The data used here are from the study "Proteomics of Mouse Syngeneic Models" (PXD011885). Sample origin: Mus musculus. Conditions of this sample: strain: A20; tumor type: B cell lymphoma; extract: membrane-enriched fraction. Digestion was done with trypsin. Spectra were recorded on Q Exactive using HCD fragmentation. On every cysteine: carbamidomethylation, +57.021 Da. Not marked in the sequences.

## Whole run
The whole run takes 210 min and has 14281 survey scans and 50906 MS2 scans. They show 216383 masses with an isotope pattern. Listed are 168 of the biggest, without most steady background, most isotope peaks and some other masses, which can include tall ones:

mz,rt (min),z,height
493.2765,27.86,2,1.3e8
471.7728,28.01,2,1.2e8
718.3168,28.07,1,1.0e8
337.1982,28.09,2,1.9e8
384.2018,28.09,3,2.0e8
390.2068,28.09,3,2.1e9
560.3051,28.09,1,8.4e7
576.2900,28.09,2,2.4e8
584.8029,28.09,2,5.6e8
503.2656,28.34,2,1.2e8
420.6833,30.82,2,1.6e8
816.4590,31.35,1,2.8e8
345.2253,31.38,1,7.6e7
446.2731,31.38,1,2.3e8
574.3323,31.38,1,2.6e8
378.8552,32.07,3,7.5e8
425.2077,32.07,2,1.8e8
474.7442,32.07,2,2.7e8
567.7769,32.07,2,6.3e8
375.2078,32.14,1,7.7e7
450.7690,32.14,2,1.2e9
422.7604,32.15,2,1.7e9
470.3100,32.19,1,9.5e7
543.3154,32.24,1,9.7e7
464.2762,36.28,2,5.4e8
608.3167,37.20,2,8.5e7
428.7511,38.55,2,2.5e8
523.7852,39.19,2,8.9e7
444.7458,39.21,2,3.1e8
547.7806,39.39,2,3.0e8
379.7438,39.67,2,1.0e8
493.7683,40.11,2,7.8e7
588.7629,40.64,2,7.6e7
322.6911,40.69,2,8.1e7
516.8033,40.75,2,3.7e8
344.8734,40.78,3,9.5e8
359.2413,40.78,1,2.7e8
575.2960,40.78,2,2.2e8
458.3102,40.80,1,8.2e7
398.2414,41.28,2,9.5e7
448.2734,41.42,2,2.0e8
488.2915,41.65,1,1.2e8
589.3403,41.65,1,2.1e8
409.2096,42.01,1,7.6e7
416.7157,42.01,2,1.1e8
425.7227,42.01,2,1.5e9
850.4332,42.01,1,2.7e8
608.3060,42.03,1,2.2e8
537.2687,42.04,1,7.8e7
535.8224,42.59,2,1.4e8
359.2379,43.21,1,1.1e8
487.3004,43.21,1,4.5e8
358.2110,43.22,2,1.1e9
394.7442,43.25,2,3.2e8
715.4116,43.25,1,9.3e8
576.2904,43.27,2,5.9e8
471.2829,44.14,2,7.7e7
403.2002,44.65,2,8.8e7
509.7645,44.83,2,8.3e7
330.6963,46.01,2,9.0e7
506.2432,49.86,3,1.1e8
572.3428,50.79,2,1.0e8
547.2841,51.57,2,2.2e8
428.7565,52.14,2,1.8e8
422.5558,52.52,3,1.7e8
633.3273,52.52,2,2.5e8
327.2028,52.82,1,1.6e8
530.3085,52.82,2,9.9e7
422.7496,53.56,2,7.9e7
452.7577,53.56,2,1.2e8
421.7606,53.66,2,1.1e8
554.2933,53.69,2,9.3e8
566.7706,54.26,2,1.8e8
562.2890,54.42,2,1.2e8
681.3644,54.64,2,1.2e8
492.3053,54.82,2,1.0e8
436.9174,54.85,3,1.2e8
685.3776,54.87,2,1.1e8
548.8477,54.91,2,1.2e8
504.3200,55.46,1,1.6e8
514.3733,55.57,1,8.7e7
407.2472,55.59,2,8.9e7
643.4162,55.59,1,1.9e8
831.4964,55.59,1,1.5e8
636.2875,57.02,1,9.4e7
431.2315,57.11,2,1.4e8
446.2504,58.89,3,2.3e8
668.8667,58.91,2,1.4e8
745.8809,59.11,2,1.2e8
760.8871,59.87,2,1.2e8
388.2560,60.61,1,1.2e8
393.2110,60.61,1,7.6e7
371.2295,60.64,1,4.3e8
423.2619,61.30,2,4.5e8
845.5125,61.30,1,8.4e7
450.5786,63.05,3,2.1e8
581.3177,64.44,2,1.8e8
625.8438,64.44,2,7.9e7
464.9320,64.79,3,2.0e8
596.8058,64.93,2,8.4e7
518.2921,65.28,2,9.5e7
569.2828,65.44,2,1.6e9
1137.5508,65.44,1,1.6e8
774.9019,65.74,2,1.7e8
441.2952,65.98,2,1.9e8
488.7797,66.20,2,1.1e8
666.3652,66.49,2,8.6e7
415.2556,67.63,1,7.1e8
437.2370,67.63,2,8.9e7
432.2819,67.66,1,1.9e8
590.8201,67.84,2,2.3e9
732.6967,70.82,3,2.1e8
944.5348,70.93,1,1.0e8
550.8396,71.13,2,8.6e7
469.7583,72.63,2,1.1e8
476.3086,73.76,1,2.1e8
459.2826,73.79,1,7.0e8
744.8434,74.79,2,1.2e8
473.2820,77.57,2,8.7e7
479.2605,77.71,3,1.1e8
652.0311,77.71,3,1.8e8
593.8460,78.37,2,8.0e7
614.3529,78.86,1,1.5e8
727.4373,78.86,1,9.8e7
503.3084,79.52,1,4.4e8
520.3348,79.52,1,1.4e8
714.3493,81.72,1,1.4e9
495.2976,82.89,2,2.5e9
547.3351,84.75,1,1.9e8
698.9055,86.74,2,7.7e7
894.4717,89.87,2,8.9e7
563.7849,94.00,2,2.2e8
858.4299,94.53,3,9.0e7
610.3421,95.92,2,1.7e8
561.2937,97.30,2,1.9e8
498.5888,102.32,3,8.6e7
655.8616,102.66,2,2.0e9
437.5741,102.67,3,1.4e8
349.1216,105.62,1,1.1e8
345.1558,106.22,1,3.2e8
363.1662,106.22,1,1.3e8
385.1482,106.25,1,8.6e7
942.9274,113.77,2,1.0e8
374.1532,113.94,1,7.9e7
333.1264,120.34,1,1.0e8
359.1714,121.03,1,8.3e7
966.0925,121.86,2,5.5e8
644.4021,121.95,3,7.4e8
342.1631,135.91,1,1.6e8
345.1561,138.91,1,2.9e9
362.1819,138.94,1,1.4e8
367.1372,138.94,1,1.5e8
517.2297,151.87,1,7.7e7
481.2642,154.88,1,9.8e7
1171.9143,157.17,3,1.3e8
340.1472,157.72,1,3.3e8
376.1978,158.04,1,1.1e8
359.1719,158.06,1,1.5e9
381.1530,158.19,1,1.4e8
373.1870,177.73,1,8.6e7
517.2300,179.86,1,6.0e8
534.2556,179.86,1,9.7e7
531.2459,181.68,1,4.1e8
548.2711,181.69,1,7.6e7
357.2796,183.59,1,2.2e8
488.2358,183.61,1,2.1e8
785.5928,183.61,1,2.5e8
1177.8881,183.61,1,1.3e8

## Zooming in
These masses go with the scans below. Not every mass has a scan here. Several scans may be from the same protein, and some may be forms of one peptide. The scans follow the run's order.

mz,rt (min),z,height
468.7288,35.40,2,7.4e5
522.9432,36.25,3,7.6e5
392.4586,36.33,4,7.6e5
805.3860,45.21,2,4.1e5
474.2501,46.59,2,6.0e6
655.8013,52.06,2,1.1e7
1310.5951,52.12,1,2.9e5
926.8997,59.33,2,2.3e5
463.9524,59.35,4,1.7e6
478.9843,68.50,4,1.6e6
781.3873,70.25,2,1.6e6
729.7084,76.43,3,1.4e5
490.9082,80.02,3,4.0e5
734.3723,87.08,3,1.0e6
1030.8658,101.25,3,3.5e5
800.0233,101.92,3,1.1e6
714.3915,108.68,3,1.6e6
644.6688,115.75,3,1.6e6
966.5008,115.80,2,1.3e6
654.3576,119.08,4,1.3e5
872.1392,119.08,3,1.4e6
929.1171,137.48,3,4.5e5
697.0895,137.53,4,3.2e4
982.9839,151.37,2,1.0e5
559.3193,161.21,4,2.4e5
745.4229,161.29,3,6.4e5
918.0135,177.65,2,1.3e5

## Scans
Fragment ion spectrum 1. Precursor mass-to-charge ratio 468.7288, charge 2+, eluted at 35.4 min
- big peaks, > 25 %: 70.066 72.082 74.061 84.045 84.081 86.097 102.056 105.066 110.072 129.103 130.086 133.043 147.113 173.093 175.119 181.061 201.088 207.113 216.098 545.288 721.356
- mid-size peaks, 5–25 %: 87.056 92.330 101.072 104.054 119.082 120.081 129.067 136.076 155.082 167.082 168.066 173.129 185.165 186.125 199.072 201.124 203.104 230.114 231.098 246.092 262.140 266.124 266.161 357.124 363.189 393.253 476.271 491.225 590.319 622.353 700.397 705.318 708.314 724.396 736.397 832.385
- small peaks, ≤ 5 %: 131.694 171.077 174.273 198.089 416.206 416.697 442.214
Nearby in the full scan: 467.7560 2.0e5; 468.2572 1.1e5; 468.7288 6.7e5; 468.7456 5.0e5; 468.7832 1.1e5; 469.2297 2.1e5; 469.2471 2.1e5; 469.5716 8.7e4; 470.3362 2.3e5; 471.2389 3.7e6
Interpretation: SQMNLTDK - very strong, 99%
From: NK-tumor recognition protein (Nktr, P30415)
Interpreted peaks: 86.10 L/I immonium; 216.10 b2; 147.11 y1; 721.36 y6; 84.08 K-NH3 immonium; 74.06 T immonium; 129.10 y1-H2O; 130.09 y1-NH3; 84.05 Q-NH3 immonium; 363.19 y3; 101.07 Q immonium; 590.32 y5; 832.39 y7-NH3; 199.07 b2-NH3; 87.06 N immonium; 262.14 y2; 476.27 y4; 104.05 M immonium; 416.70 y7-NH3 2+; 198.09 b2-H2O; 416.21 y7-H2O 2+

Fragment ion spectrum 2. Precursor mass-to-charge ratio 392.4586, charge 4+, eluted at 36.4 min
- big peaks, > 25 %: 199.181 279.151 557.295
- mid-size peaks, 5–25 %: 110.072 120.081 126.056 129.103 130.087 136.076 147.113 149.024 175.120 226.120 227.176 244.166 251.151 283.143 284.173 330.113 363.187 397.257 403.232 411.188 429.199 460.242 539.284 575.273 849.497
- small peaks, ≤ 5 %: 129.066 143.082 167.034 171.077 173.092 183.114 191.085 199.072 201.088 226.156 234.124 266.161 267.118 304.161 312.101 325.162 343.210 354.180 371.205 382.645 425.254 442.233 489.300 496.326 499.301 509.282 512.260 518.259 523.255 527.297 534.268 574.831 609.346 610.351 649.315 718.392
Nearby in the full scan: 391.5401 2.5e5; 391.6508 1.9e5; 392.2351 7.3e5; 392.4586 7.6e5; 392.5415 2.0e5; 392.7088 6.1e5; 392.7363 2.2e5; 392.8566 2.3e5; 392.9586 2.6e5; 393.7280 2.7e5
Interpretation: ESMAGNKPANAVLHK - strong, 90%
From: Chromodomain-helicase-DNA-binding protein 4 (Chd4, Q6PDQ2)
Interpreted peaks: 129.10 y1-H2O; 110.07 H immonium; 147.11 y1; 397.26 y3; 849.50 y8; 284.17 y2; 130.09 y1-NH3; 330.11 b3-H2O; 496.33 y4; 610.35 y12 2+; 266.16 y2-H2O; 425.25 y8 2+; 199.07 b2-H2O; 574.83 y11 2+; 489.30 y9 2+

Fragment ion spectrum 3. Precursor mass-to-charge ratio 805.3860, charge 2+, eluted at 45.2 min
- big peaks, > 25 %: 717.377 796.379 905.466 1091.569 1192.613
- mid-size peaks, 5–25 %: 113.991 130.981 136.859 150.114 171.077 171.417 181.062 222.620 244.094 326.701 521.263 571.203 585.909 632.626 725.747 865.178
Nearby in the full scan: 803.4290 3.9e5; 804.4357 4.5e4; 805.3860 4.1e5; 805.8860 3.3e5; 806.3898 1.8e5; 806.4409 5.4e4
Interpretation: QDSSTSVTSPVETSGK - strong, 90%
From: NK-tumor recognition protein (Nktr, P30415)
Interpreted peaks: 905.47 y9; 717.38 y7; 796.38 prec-H2O 2+; 1091.57 y11; 1192.61 y12; 521.26 y5; 244.09 b2

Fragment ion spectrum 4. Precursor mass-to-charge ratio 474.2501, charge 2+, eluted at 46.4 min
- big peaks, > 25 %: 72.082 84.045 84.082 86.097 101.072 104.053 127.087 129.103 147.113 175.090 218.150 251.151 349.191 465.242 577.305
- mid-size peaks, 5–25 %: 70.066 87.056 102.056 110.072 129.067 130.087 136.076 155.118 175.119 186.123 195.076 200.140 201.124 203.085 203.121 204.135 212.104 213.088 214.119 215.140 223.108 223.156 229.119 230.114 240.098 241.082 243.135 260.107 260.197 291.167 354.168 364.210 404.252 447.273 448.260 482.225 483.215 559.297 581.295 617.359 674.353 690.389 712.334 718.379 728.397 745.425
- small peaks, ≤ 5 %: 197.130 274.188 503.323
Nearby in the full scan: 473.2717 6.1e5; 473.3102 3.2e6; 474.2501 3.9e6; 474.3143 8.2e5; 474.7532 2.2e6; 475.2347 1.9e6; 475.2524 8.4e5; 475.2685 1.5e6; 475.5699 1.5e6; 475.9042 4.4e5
Interpretation: QEIEVMAK - very strong, 99%
From: CAAX prenyl protease 1 homolog (Zmpste24, Q80W54)
Interpreted peaks: 86.10 L/I immonium; 129.10 y1-H2O; 147.11 y1; 175.09 internal-MA-CO; 72.08 V immonium; 84.05 E-H2O immonium; 218.15 y2; 465.24 prec-H2O 2+; 577.31 y5; 101.07 a1; 104.05 M immonium; 349.19 y3; 84.08 K-NH3 immonium; 130.09 y1-NH3; 448.26 y4; 581.30 b5-H2O; 102.06 E immonium; 243.14 internal-EI; 482.23 b4-H2O; 690.39 y6; 203.09 internal-MA; 240.10 b2-H2O; 241.08 b2-NH3; 201.12 y2-NH3; 215.14 internal-EI-CO; 712.33 b6-H2O; 354.17 b3-NH3; 229.12 internal-EV; 559.30 y5-H2O; 230.11 a2; 483.22 b4-NH3; 200.14 y2-H2O

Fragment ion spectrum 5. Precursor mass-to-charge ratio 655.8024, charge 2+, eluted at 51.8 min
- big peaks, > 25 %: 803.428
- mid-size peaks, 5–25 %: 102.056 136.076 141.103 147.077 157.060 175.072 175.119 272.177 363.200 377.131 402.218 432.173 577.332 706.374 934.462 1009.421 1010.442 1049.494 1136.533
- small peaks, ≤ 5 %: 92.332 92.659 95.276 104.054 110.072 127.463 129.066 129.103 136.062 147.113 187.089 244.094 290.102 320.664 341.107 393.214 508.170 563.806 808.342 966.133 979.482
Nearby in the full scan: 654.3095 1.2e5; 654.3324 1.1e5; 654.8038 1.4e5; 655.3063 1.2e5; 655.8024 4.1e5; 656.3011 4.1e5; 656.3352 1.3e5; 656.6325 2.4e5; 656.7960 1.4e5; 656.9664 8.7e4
Interpretation: SSSDMPETITSR - very strong, 99%
From: Signal peptide peptidase (Hm13, Q9D8V0)
Interpreted peaks: 803.43 y7; 175.07 b2; 377.13 b4; 934.46 y8; 147.08 a2; 577.33 y5; 402.22 y7 2+; 102.06 E immonium; 1049.49 y9; 175.12 y1; 1136.53 y10; 157.06 b2-H2O; 706.37 y6; 363.20 y3; 104.05 M immonium; 244.09 b3-H2O; 393.21 y7-H2O 2+; 508.17 b5; 290.10 internal-SSD

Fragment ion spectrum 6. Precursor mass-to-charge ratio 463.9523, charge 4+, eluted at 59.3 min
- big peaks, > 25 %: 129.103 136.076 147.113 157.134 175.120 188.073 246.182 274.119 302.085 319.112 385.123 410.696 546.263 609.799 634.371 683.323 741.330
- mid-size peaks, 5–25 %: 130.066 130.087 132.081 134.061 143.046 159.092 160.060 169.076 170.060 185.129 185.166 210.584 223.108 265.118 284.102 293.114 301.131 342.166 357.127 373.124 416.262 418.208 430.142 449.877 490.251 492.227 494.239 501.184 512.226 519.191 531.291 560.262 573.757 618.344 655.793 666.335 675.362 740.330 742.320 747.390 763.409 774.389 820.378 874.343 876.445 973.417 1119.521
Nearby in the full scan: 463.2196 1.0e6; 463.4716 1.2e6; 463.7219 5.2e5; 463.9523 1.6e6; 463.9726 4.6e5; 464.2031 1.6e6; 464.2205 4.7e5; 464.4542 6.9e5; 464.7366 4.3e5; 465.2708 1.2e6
Interpretation: DWQNYYYHHQQDR - very strong, 99%
From: Heterogeneous nuclear ribonucleoprotein U-like protein 2 (Hnrnpul2, Q00PI9)
Interpreted peaks: 136.08 Y immonium; 683.32 y5; 274.12 a2; 546.26 y4; 410.70 y6 2+; 175.12 y1; 492.23 y7 2+; 573.76 y8 2+; 342.17 y5 2+; 284.10 b2-H2O; 265.12 y4-NH3 2+; 820.38 y6; 159.09 W immonium; 418.21 y3

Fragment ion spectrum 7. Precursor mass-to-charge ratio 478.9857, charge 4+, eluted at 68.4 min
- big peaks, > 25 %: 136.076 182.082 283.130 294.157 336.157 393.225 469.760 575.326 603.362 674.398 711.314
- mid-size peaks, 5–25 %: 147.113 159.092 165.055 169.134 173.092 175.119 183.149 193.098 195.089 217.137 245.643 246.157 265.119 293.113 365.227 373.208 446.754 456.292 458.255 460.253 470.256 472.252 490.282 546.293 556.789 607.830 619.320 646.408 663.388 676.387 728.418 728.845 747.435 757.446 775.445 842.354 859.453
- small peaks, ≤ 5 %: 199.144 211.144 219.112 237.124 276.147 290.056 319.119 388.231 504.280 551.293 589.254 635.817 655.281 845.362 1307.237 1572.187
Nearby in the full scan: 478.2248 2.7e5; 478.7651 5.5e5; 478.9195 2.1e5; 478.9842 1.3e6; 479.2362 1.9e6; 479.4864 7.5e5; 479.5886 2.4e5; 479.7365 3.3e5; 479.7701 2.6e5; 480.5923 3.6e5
Interpretation: no peptide assigned

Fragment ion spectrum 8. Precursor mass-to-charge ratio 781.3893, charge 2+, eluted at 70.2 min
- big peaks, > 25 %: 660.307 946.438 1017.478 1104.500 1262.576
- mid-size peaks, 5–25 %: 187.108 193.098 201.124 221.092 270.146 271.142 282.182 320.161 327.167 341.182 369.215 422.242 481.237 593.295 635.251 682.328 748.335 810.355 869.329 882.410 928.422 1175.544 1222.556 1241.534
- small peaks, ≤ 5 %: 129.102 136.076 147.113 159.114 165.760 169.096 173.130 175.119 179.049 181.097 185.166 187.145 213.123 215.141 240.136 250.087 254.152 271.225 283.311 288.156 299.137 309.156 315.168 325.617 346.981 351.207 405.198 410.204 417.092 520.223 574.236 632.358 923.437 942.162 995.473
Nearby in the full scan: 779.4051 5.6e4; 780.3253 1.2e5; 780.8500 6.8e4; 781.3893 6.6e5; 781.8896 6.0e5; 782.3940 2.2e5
Interpretation: VSLSASAPTLDDEEK - very strong, 99%
From: Marginal zone B- and B1-cell-specific protein (Mzb1, Q9D8I1)
Interpreted peaks: 946.44 y8; 1104.50 y10; 1262.58 y12; 1017.48 y9; 1175.54 y11; 270.15 internal-APT; 187.11 b2; 282.18 b3-H2O; 635.25 y5; 201.12 internal-SL; 369.22 b4-H2O; 748.34 y6; 327.17 internal-ASAP; 928.42 y8-H2O; 215.14 internal-TL; 405.20 y3; 520.22 y4; 147.11 y1; 173.13 internal-SL-CO; 288.16 internal-SLS; 129.10 y1-H2O; 169.10 b2-H2O; 159.11 a2; 187.15 internal-TL-CO

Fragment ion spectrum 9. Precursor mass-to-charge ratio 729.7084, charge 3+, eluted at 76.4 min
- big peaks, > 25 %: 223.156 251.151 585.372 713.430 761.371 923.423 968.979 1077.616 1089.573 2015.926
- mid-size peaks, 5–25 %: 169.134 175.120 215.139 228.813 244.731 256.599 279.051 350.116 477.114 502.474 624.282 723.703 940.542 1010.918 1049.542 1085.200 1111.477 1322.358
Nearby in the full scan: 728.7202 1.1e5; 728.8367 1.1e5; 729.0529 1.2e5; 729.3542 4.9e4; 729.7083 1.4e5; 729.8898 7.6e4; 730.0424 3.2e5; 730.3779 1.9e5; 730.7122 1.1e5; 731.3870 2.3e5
Interpretation: HLAQIGDEMDHNIQPTLVR - strong, 90%
From: BH3-interacting domain death agonist (Bid, P70444)
Interpreted peaks: 251.15 b2; 223.16 a2; 585.37 y5; 968.98 y17 2+; 713.43 y6; 1077.62 y9; 175.12 y1; 215.14 internal-TL; 624.28 b11 2+; 723.70 prec-H2O 3+

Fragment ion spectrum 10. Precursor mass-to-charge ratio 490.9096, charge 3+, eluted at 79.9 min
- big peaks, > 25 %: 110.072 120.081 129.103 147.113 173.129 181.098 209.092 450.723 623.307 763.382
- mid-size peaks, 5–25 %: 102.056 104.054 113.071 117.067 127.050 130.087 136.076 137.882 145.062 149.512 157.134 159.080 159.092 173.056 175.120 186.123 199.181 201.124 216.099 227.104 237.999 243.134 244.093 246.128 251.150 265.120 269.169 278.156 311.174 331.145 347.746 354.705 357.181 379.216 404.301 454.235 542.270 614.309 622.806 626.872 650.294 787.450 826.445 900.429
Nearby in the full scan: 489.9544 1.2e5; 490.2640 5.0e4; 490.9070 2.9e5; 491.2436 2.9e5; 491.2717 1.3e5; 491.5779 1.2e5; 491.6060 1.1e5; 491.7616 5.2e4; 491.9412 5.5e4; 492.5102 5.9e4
Interpretation: EPGSSLHLEGWMK - very strong, 99%
From: Citron Rho-interacting kinase (Cit, P49025)
Interpreted peaks: 209.09 b2-H2O; 450.72 y7 2+; 129.10 y1-H2O; 110.07 H immonium; 147.11 y1; 763.38 y6; 130.09 y1-NH3; 278.16 y2; 104.05 M immonium; 159.09 W immonium; 102.06 a1; 622.81 y11 2+; 542.27 y9-NH3 2+; 900.43 y7; 650.29 y5; 227.10 b2

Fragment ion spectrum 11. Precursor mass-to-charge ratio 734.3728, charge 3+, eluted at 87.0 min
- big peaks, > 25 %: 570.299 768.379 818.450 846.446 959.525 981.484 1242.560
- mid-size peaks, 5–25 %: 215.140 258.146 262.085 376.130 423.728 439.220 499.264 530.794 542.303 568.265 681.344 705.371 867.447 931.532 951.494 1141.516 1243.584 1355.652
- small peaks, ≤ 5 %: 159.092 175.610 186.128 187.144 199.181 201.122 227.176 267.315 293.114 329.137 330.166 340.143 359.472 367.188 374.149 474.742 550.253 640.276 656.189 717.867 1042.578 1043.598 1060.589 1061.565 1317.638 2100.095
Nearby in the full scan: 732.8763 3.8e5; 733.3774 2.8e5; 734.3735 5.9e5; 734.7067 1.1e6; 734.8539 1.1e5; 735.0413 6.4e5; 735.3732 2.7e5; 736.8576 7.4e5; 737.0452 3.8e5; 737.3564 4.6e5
Interpretation: RVENAYILTCNVSLEYEK - very strong, 98%
From: T-complex protein 1 subunit zeta (Cct6a, P80317)
Interpreted peaks: 846.45 b7; 570.30 b5; 768.38 y6; 1242.56 y10; 818.45 a7; 959.53 b8; 981.48 y8; 1141.52 y9; 439.22 y3; 867.45 y7; 568.27 y4; 1355.65 y11; 931.53 a8; 376.13 internal-TCN; 542.30 a5; 530.79 b9 2+; 423.73 b7 2+; 262.09 internal-TC; 215.14 internal-LT; 681.34 y5; 499.26 b4; 258.15 y2-H2O; 1317.64 b11-NH3; 199.18 internal-IL-CO; 293.11 internal-EY; 1060.59 b9; 550.25 y4-H2O; 227.18 internal-IL; 1042.58 b9-H2O; 374.15 internal-CNV; 330.17 internal-SLE; 201.12 internal-SL; 367.19 b6 2+; 187.14 internal-LT-CO

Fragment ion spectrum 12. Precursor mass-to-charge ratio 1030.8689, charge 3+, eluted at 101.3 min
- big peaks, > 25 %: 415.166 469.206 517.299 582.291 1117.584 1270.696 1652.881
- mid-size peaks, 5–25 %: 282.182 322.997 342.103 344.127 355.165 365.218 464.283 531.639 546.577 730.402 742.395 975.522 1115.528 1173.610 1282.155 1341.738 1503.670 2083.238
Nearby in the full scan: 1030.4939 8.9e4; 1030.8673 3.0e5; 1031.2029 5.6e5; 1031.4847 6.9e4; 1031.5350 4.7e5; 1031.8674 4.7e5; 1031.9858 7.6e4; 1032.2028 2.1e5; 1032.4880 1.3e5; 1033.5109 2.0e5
Interpretation: DMPAITVEPEQNIPDVAPVVSDQKPSVSK - strong, 90%
From: NK-tumor recognition protein (Nktr, P30415)
Interpreted peaks: 1652.88 y16; 1270.70 y12; 1117.58 y21 2+; 582.29 internal-PEQNI; 517.30 y5; 469.21 internal-PEQN; 415.17 b4; 1341.74 y13; 975.52 y9; 1173.61 y22-NH3 2+; 1282.16 y24 2+; 282.18 internal-PAI; 344.13 b3

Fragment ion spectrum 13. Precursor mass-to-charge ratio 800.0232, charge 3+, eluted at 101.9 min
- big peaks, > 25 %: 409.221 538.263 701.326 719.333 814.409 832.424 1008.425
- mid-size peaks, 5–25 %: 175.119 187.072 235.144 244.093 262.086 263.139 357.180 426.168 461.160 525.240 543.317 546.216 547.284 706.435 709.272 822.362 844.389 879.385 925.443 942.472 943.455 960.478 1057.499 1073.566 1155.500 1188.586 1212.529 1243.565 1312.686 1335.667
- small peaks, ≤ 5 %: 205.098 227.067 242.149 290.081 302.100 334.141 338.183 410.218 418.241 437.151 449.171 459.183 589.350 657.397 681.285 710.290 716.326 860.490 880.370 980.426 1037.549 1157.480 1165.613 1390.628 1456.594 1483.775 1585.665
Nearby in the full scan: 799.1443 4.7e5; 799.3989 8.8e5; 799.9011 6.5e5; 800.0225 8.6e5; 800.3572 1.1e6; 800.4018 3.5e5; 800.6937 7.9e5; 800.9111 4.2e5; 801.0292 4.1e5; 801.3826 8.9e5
Interpretation: TCFHYLGEFGEDQIYEAYR - very strong, 99%
From: Marginal zone B- and B1-cell-specific protein (Mzb1, Q9D8I1)
Interpreted peaks: 701.33 y5; 814.41 y6; 1008.43 b8; 538.26 y4; 409.22 y3; 1057.50 y8; 942.47 y7; 822.36 b6; 709.27 b5; 1155.50 b9; 244.09 internal-DQ; 1212.53 b10; 175.12 y1; 925.44 y7-NH3; 546.22 b4; 187.07 internal-GE; 879.39 b7; 1243.57 y10; 262.09 b2; 357.18 internal-DQI; 338.18 y2; 681.29 a5; 1456.59 b12; 302.10 internal-GED; 242.15 internal-QI; 205.10 internal-FG; 334.14 internal-GEF; 1390.63 y11; 449.17 internal-FGED

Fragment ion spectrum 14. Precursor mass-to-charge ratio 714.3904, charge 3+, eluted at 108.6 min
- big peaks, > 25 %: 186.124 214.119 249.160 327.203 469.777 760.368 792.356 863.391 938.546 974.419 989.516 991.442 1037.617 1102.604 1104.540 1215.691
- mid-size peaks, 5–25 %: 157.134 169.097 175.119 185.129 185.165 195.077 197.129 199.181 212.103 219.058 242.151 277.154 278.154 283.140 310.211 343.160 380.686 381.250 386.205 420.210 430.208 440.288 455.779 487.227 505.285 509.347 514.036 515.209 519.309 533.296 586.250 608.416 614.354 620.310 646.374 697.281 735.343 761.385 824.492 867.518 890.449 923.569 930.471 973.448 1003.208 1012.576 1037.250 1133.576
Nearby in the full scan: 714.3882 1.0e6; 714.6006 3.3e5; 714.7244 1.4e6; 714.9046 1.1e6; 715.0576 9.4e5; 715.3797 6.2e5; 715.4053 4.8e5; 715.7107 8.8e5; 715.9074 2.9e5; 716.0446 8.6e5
Interpretation: NPAFKPVLAVIQAGDDNLMK - moderate, 75%
Interpreted peaks: 863.39 y8; 938.55 b9; 792.36 y7; 989.52 b19-NH3 2+; 1037.62 b10; 974.42 y9-NH3; 469.78 b9 2+; 1104.54 y10; 991.44 y9; 212.10 b2; 487.23 y9-H2O 2+; 283.14 b3; 519.31 b10 2+; 242.15 internal-IQ; 157.13 internal-LA-CO; 620.31 y5; 278.15 y2; 185.13 internal-LA; 430.21 b4; 505.29 y4; 973.45 y9-H2O; 195.08 b2-NH3; 867.52 b8; 381.25 internal-PVLA; 197.13 internal-PV; 735.34 y6; 169.10 internal-PA; 343.16 internal-DNL; 310.21 internal-PVL

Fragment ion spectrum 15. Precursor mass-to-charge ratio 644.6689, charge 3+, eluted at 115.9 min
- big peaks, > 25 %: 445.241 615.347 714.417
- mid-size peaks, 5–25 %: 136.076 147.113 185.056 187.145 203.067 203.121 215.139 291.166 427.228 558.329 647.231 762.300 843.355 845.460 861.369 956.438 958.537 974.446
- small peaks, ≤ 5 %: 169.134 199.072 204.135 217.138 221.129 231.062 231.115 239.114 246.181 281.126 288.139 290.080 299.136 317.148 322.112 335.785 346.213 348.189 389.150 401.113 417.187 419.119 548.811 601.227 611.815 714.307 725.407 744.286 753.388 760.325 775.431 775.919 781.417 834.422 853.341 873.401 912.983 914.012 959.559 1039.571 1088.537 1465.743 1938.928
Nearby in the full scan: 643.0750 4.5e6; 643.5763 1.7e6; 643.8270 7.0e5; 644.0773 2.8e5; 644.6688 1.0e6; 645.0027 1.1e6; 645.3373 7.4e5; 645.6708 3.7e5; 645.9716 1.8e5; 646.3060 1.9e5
Interpretation: TIEECEVILMVGLPGSGK - very strong, 99%
From: Heterogeneous nuclear ribonucleoprotein U-like protein 2 (Hnrnpul2, Q00PI9)
Interpreted peaks: 445.24 y5; 615.35 y7; 714.42 y8; 845.46 y9; 187.15 a2; 843.36 b7-H2O; 861.37 b7; 427.23 y5-H2O; 956.44 b8-H2O; 558.33 y6; 974.45 b8; 762.30 b6; 958.54 y10; 215.14 b2; 147.11 y1; 291.17 y3; 203.12 internal-MV-CO; 290.08 internal-EC; 389.15 internal-CEV; 299.14 internal-PGSG; 744.29 b6-H2O; 231.12 internal-MV; 348.19 y4; 204.14 y2; 288.14 internal-MVG

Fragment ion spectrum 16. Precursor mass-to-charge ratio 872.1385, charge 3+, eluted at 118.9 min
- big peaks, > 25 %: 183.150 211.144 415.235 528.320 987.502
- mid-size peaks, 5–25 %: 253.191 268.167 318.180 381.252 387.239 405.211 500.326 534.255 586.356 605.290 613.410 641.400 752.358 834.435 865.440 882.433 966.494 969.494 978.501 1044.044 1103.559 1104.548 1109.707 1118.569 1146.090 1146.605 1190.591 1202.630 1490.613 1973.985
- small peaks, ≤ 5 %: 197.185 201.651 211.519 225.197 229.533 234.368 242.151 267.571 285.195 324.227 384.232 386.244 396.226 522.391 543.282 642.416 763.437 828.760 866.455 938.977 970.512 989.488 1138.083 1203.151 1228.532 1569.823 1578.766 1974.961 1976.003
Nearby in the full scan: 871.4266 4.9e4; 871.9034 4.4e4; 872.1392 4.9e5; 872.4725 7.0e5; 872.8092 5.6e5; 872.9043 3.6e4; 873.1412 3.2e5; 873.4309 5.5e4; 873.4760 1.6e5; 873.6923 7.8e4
Interpretation: IPIGFIPLGQTSSLSHTLFAESGNK - very strong, 99%
From: Acylglycerol kinase, mitochondrial (Agk, Q9ESW4)
Interpreted peaks: 987.50 y19 2+; 528.32 b5; 183.15 a2; 211.14 b2; 415.24 internal-PIGF; 641.40 b6; 1190.59 y11; 500.33 a5; 1146.09 y22 2+; 978.50 y19-H2O 2+; 882.43 y17 2+; 405.21 y4; 318.18 y3; 268.17 internal-PIG; 834.44 y24 3+; 1044.04 y20 2+; 1103.56 y10; 605.29 y6; 752.36 y7; 865.44 y8; 966.49 y9; 613.41 a6; 1202.63 y23 2+; 381.25 b4; 1973.99 y19; 534.26 y5; 396.23 internal-PLGQ; 938.98 y18 2+; 1578.77 y15; 866.46 prec-NH3 3+; 324.23 b3; 543.28 y10-H2O 2+

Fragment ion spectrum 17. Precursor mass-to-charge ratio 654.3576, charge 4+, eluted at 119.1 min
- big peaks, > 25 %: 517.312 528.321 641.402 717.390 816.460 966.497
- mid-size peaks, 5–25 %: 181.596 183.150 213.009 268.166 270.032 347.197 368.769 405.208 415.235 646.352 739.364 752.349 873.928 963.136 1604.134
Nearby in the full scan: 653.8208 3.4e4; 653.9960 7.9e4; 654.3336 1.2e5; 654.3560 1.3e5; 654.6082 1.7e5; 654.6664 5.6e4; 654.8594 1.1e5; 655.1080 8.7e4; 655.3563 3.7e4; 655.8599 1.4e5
Same neutral mass as scan 16, at another charge and at about the same time. Shared peaks include scan 16's b5, b6, y4, y7 and y9.
Interpretation: IPIGFIPLGQTSSLSHTLFAESGNK - strong, 90%
From: Acylglycerol kinase, mitochondrial (Agk, Q9ESW4)
Interpreted peaks: 641.40 b6; 528.32 b5; 966.50 y9; 739.36 y14 2+; 415.24 internal-PIGF; 752.35 y7; 183.15 a2; 873.93 y17-NH3 2+; 268.17 internal-PIG; 405.21 y4
Probably mixed in: DTNGENIAESLVAEGLATR (3+, m/z 654.00): 517.31 y5; 646.35 y6; 717.39 y7; 816.46 y8

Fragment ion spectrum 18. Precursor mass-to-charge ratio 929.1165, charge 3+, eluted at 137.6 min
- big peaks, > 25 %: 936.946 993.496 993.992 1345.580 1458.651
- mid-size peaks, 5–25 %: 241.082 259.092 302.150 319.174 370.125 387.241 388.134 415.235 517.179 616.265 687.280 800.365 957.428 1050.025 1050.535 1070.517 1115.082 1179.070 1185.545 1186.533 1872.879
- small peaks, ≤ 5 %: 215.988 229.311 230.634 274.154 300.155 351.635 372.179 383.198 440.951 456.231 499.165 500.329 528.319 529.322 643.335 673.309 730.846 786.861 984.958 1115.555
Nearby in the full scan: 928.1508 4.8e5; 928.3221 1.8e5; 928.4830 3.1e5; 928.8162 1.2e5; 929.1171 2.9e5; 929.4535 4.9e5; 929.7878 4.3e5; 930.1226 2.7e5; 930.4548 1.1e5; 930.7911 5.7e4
Interpretation: GIEEEEILPGFILCDLNNLCHSGR - very strong, 99%
From: Eukaryotic peptide chain release factor GTP-binding subunit ERF3A (Gspt1, Q8R050)
Interpreted peaks: 936.95 y16 2+; 993.99 y17 2+ isotope; 1345.58 y11; 993.50 y17 2+; 1458.65 y12; 259.09 internal-EE; 1872.88 y16; 302.15 y3-NH3; 1070.52 y9; 415.24 internal-LPGF; 616.27 y5; 241.08 internal-EE-H2O; 370.13 internal-EEE-H2O; 1050.54 y18 2+ isotope; 1185.55 y10; 687.28 b6; 388.13 internal-EEE; 957.43 y8; 1179.07 y20 2+; 800.37 b7; 319.17 y3; 1050.03 y18 2+; 517.18 internal-EEEE; 984.96 y17-NH3 2+; 456.23 y4; 300.16 b3; 372.18 internal-IEE; 528.32 internal-PGFIL

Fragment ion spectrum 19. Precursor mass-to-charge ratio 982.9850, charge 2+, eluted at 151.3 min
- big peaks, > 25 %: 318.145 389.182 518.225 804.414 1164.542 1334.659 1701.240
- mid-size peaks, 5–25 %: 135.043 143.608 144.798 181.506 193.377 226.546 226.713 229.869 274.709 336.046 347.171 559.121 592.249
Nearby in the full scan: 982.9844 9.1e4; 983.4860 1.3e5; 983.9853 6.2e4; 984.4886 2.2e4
Interpretation: (ac)-AGFAEIGLSSWLVEQCR - strong, 90%
From: Probable ATP-dependent RNA helicase DDX49 (Ddx49, Q4FZF3)
Interpreted peaks: 1334.66 y11; 389.18 b4; 318.15 b3; 518.23 b5; 1164.54 y9; 804.41 y6; 592.25 y4

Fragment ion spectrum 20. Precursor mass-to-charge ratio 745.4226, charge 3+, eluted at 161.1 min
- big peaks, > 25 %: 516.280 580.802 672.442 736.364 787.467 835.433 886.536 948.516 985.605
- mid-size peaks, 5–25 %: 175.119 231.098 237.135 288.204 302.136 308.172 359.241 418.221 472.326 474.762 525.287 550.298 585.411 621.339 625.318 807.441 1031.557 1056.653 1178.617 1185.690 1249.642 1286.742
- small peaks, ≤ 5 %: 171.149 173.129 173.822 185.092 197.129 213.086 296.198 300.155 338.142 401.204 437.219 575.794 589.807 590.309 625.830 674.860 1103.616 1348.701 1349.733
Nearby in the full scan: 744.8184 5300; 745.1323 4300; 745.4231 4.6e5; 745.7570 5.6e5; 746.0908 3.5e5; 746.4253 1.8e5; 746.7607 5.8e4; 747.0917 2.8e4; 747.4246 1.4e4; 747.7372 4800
Interpretation: VHAELADVLTEAVVDSILAIR - very strong, 99%
From: T-complex protein 1 subunit zeta (Cct6a, P80317)
Interpreted peaks: 886.54 y8; 787.47 y7; 835.43 b8; 985.61 y9; 736.36 b7; 672.44 y6; 516.28 b10-H2O 2+; 580.80 b11-H2O 2+; 948.52 b9; 359.24 y3; 1056.65 y10; 472.33 y4; 175.12 y1; 1249.64 b12; 237.14 b2; 302.14 internal-TEA; 1185.69 y11; 1286.74 y12; 231.10 internal-TE; 288.20 y2; 525.29 b10 2+; 621.34 b6; 474.76 b9 2+; 418.22 b8 2+; 1178.62 b11; 625.32 b12 2+; 807.44 a8; 550.30 b5; 585.41 y5; 308.17 b3; 1031.56 b10-H2O; 590.31 b11 2+ isotope; 1348.70 b13; 674.86 b13 2+; 589.81 b11 2+; 437.22 b4; 401.20 internal-TEAV; 300.16 internal-LAD; 213.09 internal-TE-H2O

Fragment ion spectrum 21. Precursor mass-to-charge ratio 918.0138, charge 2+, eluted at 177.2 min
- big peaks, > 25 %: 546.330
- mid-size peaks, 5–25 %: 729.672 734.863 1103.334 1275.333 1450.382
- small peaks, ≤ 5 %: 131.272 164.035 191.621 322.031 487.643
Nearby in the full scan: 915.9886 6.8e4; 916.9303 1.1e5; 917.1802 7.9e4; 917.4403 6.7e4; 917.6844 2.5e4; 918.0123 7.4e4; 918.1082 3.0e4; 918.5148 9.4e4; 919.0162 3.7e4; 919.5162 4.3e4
Interpretation: unidentified

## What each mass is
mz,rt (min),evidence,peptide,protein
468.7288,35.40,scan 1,SQMNLTDK,Nktr
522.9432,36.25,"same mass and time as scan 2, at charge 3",ESMAGNKPANAVLHK,Chd4
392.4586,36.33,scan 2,ESMAGNKPANAVLHK,Chd4
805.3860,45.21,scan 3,QDSSTSVTSPVETSGK,Nktr
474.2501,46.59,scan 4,QEIEVMAK,Zmpste24
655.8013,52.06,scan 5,SSSDMPETITSR,Hm13
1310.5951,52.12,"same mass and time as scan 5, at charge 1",SSSDMPETITSR,Hm13
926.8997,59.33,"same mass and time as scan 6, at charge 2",DWQNYYYHHQQDR,Hnrnpul2
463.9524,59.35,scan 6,DWQNYYYHHQQDR,Hnrnpul2
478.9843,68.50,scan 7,unknown,-
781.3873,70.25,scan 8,VSLSASAPTLDDEEK,Mzb1
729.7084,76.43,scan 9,HLAQIGDEMDHNIQPTLVR,Bid
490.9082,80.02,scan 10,EPGSSLHLEGWMK,Cit
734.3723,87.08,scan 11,RVENAYILTCNVSLEYEK,Cct6a
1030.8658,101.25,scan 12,DMPAITVEPEQNIPDVAPVVSDQKPSVSK,Nktr
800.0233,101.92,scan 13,TCFHYLGEFGEDQIYEAYR,Mzb1
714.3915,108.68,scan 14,NPAFKPVLAVIQAGDDNLMK (uncertain),-
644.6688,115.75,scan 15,TIEECEVILMVGLPGSGK,Hnrnpul2
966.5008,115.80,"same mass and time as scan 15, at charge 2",TIEECEVILMVGLPGSGK,Hnrnpul2
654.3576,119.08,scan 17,IPIGFIPLGQTSSLSHTLFAESGNK,Agk
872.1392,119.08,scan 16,IPIGFIPLGQTSSLSHTLFAESGNK,Agk
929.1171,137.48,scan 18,GIEEEEILPGFILCDLNNLCHSGR,Gspt1
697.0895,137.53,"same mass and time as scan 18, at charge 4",GIEEEEILPGFILCDLNNLCHSGR,Gspt1
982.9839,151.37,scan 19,(ac)-AGFAEIGLSSWLVEQCR,Ddx49
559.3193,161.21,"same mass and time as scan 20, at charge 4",VHAELADVLTEAVVDSILAIR,Cct6a
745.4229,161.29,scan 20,VHAELADVLTEAVVDSILAIR,Cct6a
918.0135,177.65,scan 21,unknown,-

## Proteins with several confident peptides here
- Scans 1, 3 and 12: 3 peptides of NK-tumor recognition protein (Nktr, P30415). These scans cover residues 300-328, 1187-1202 and 1209-1216 of its 1453 residues.
- Scans 6 and 15: 2 peptides of Heterogeneous nuclear ribonucleoprotein U-like protein 2 (Hnrnpul2, Q00PI9). These scans cover residues 446-463 and 719-731 of its 745 residues.
- Scans 8 and 13: 2 peptides of Marginal zone B- and B1-cell-specific protein (Mzb1, Q9D8I1). These scans cover residues 24-38 and 141-159 of its 188 residues.
- Scans 11 and 20: 2 peptides of T-complex protein 1 subunit zeta (Cct6a, P80317). These scans cover residues 160-180 and 224-241 of its 531 residues.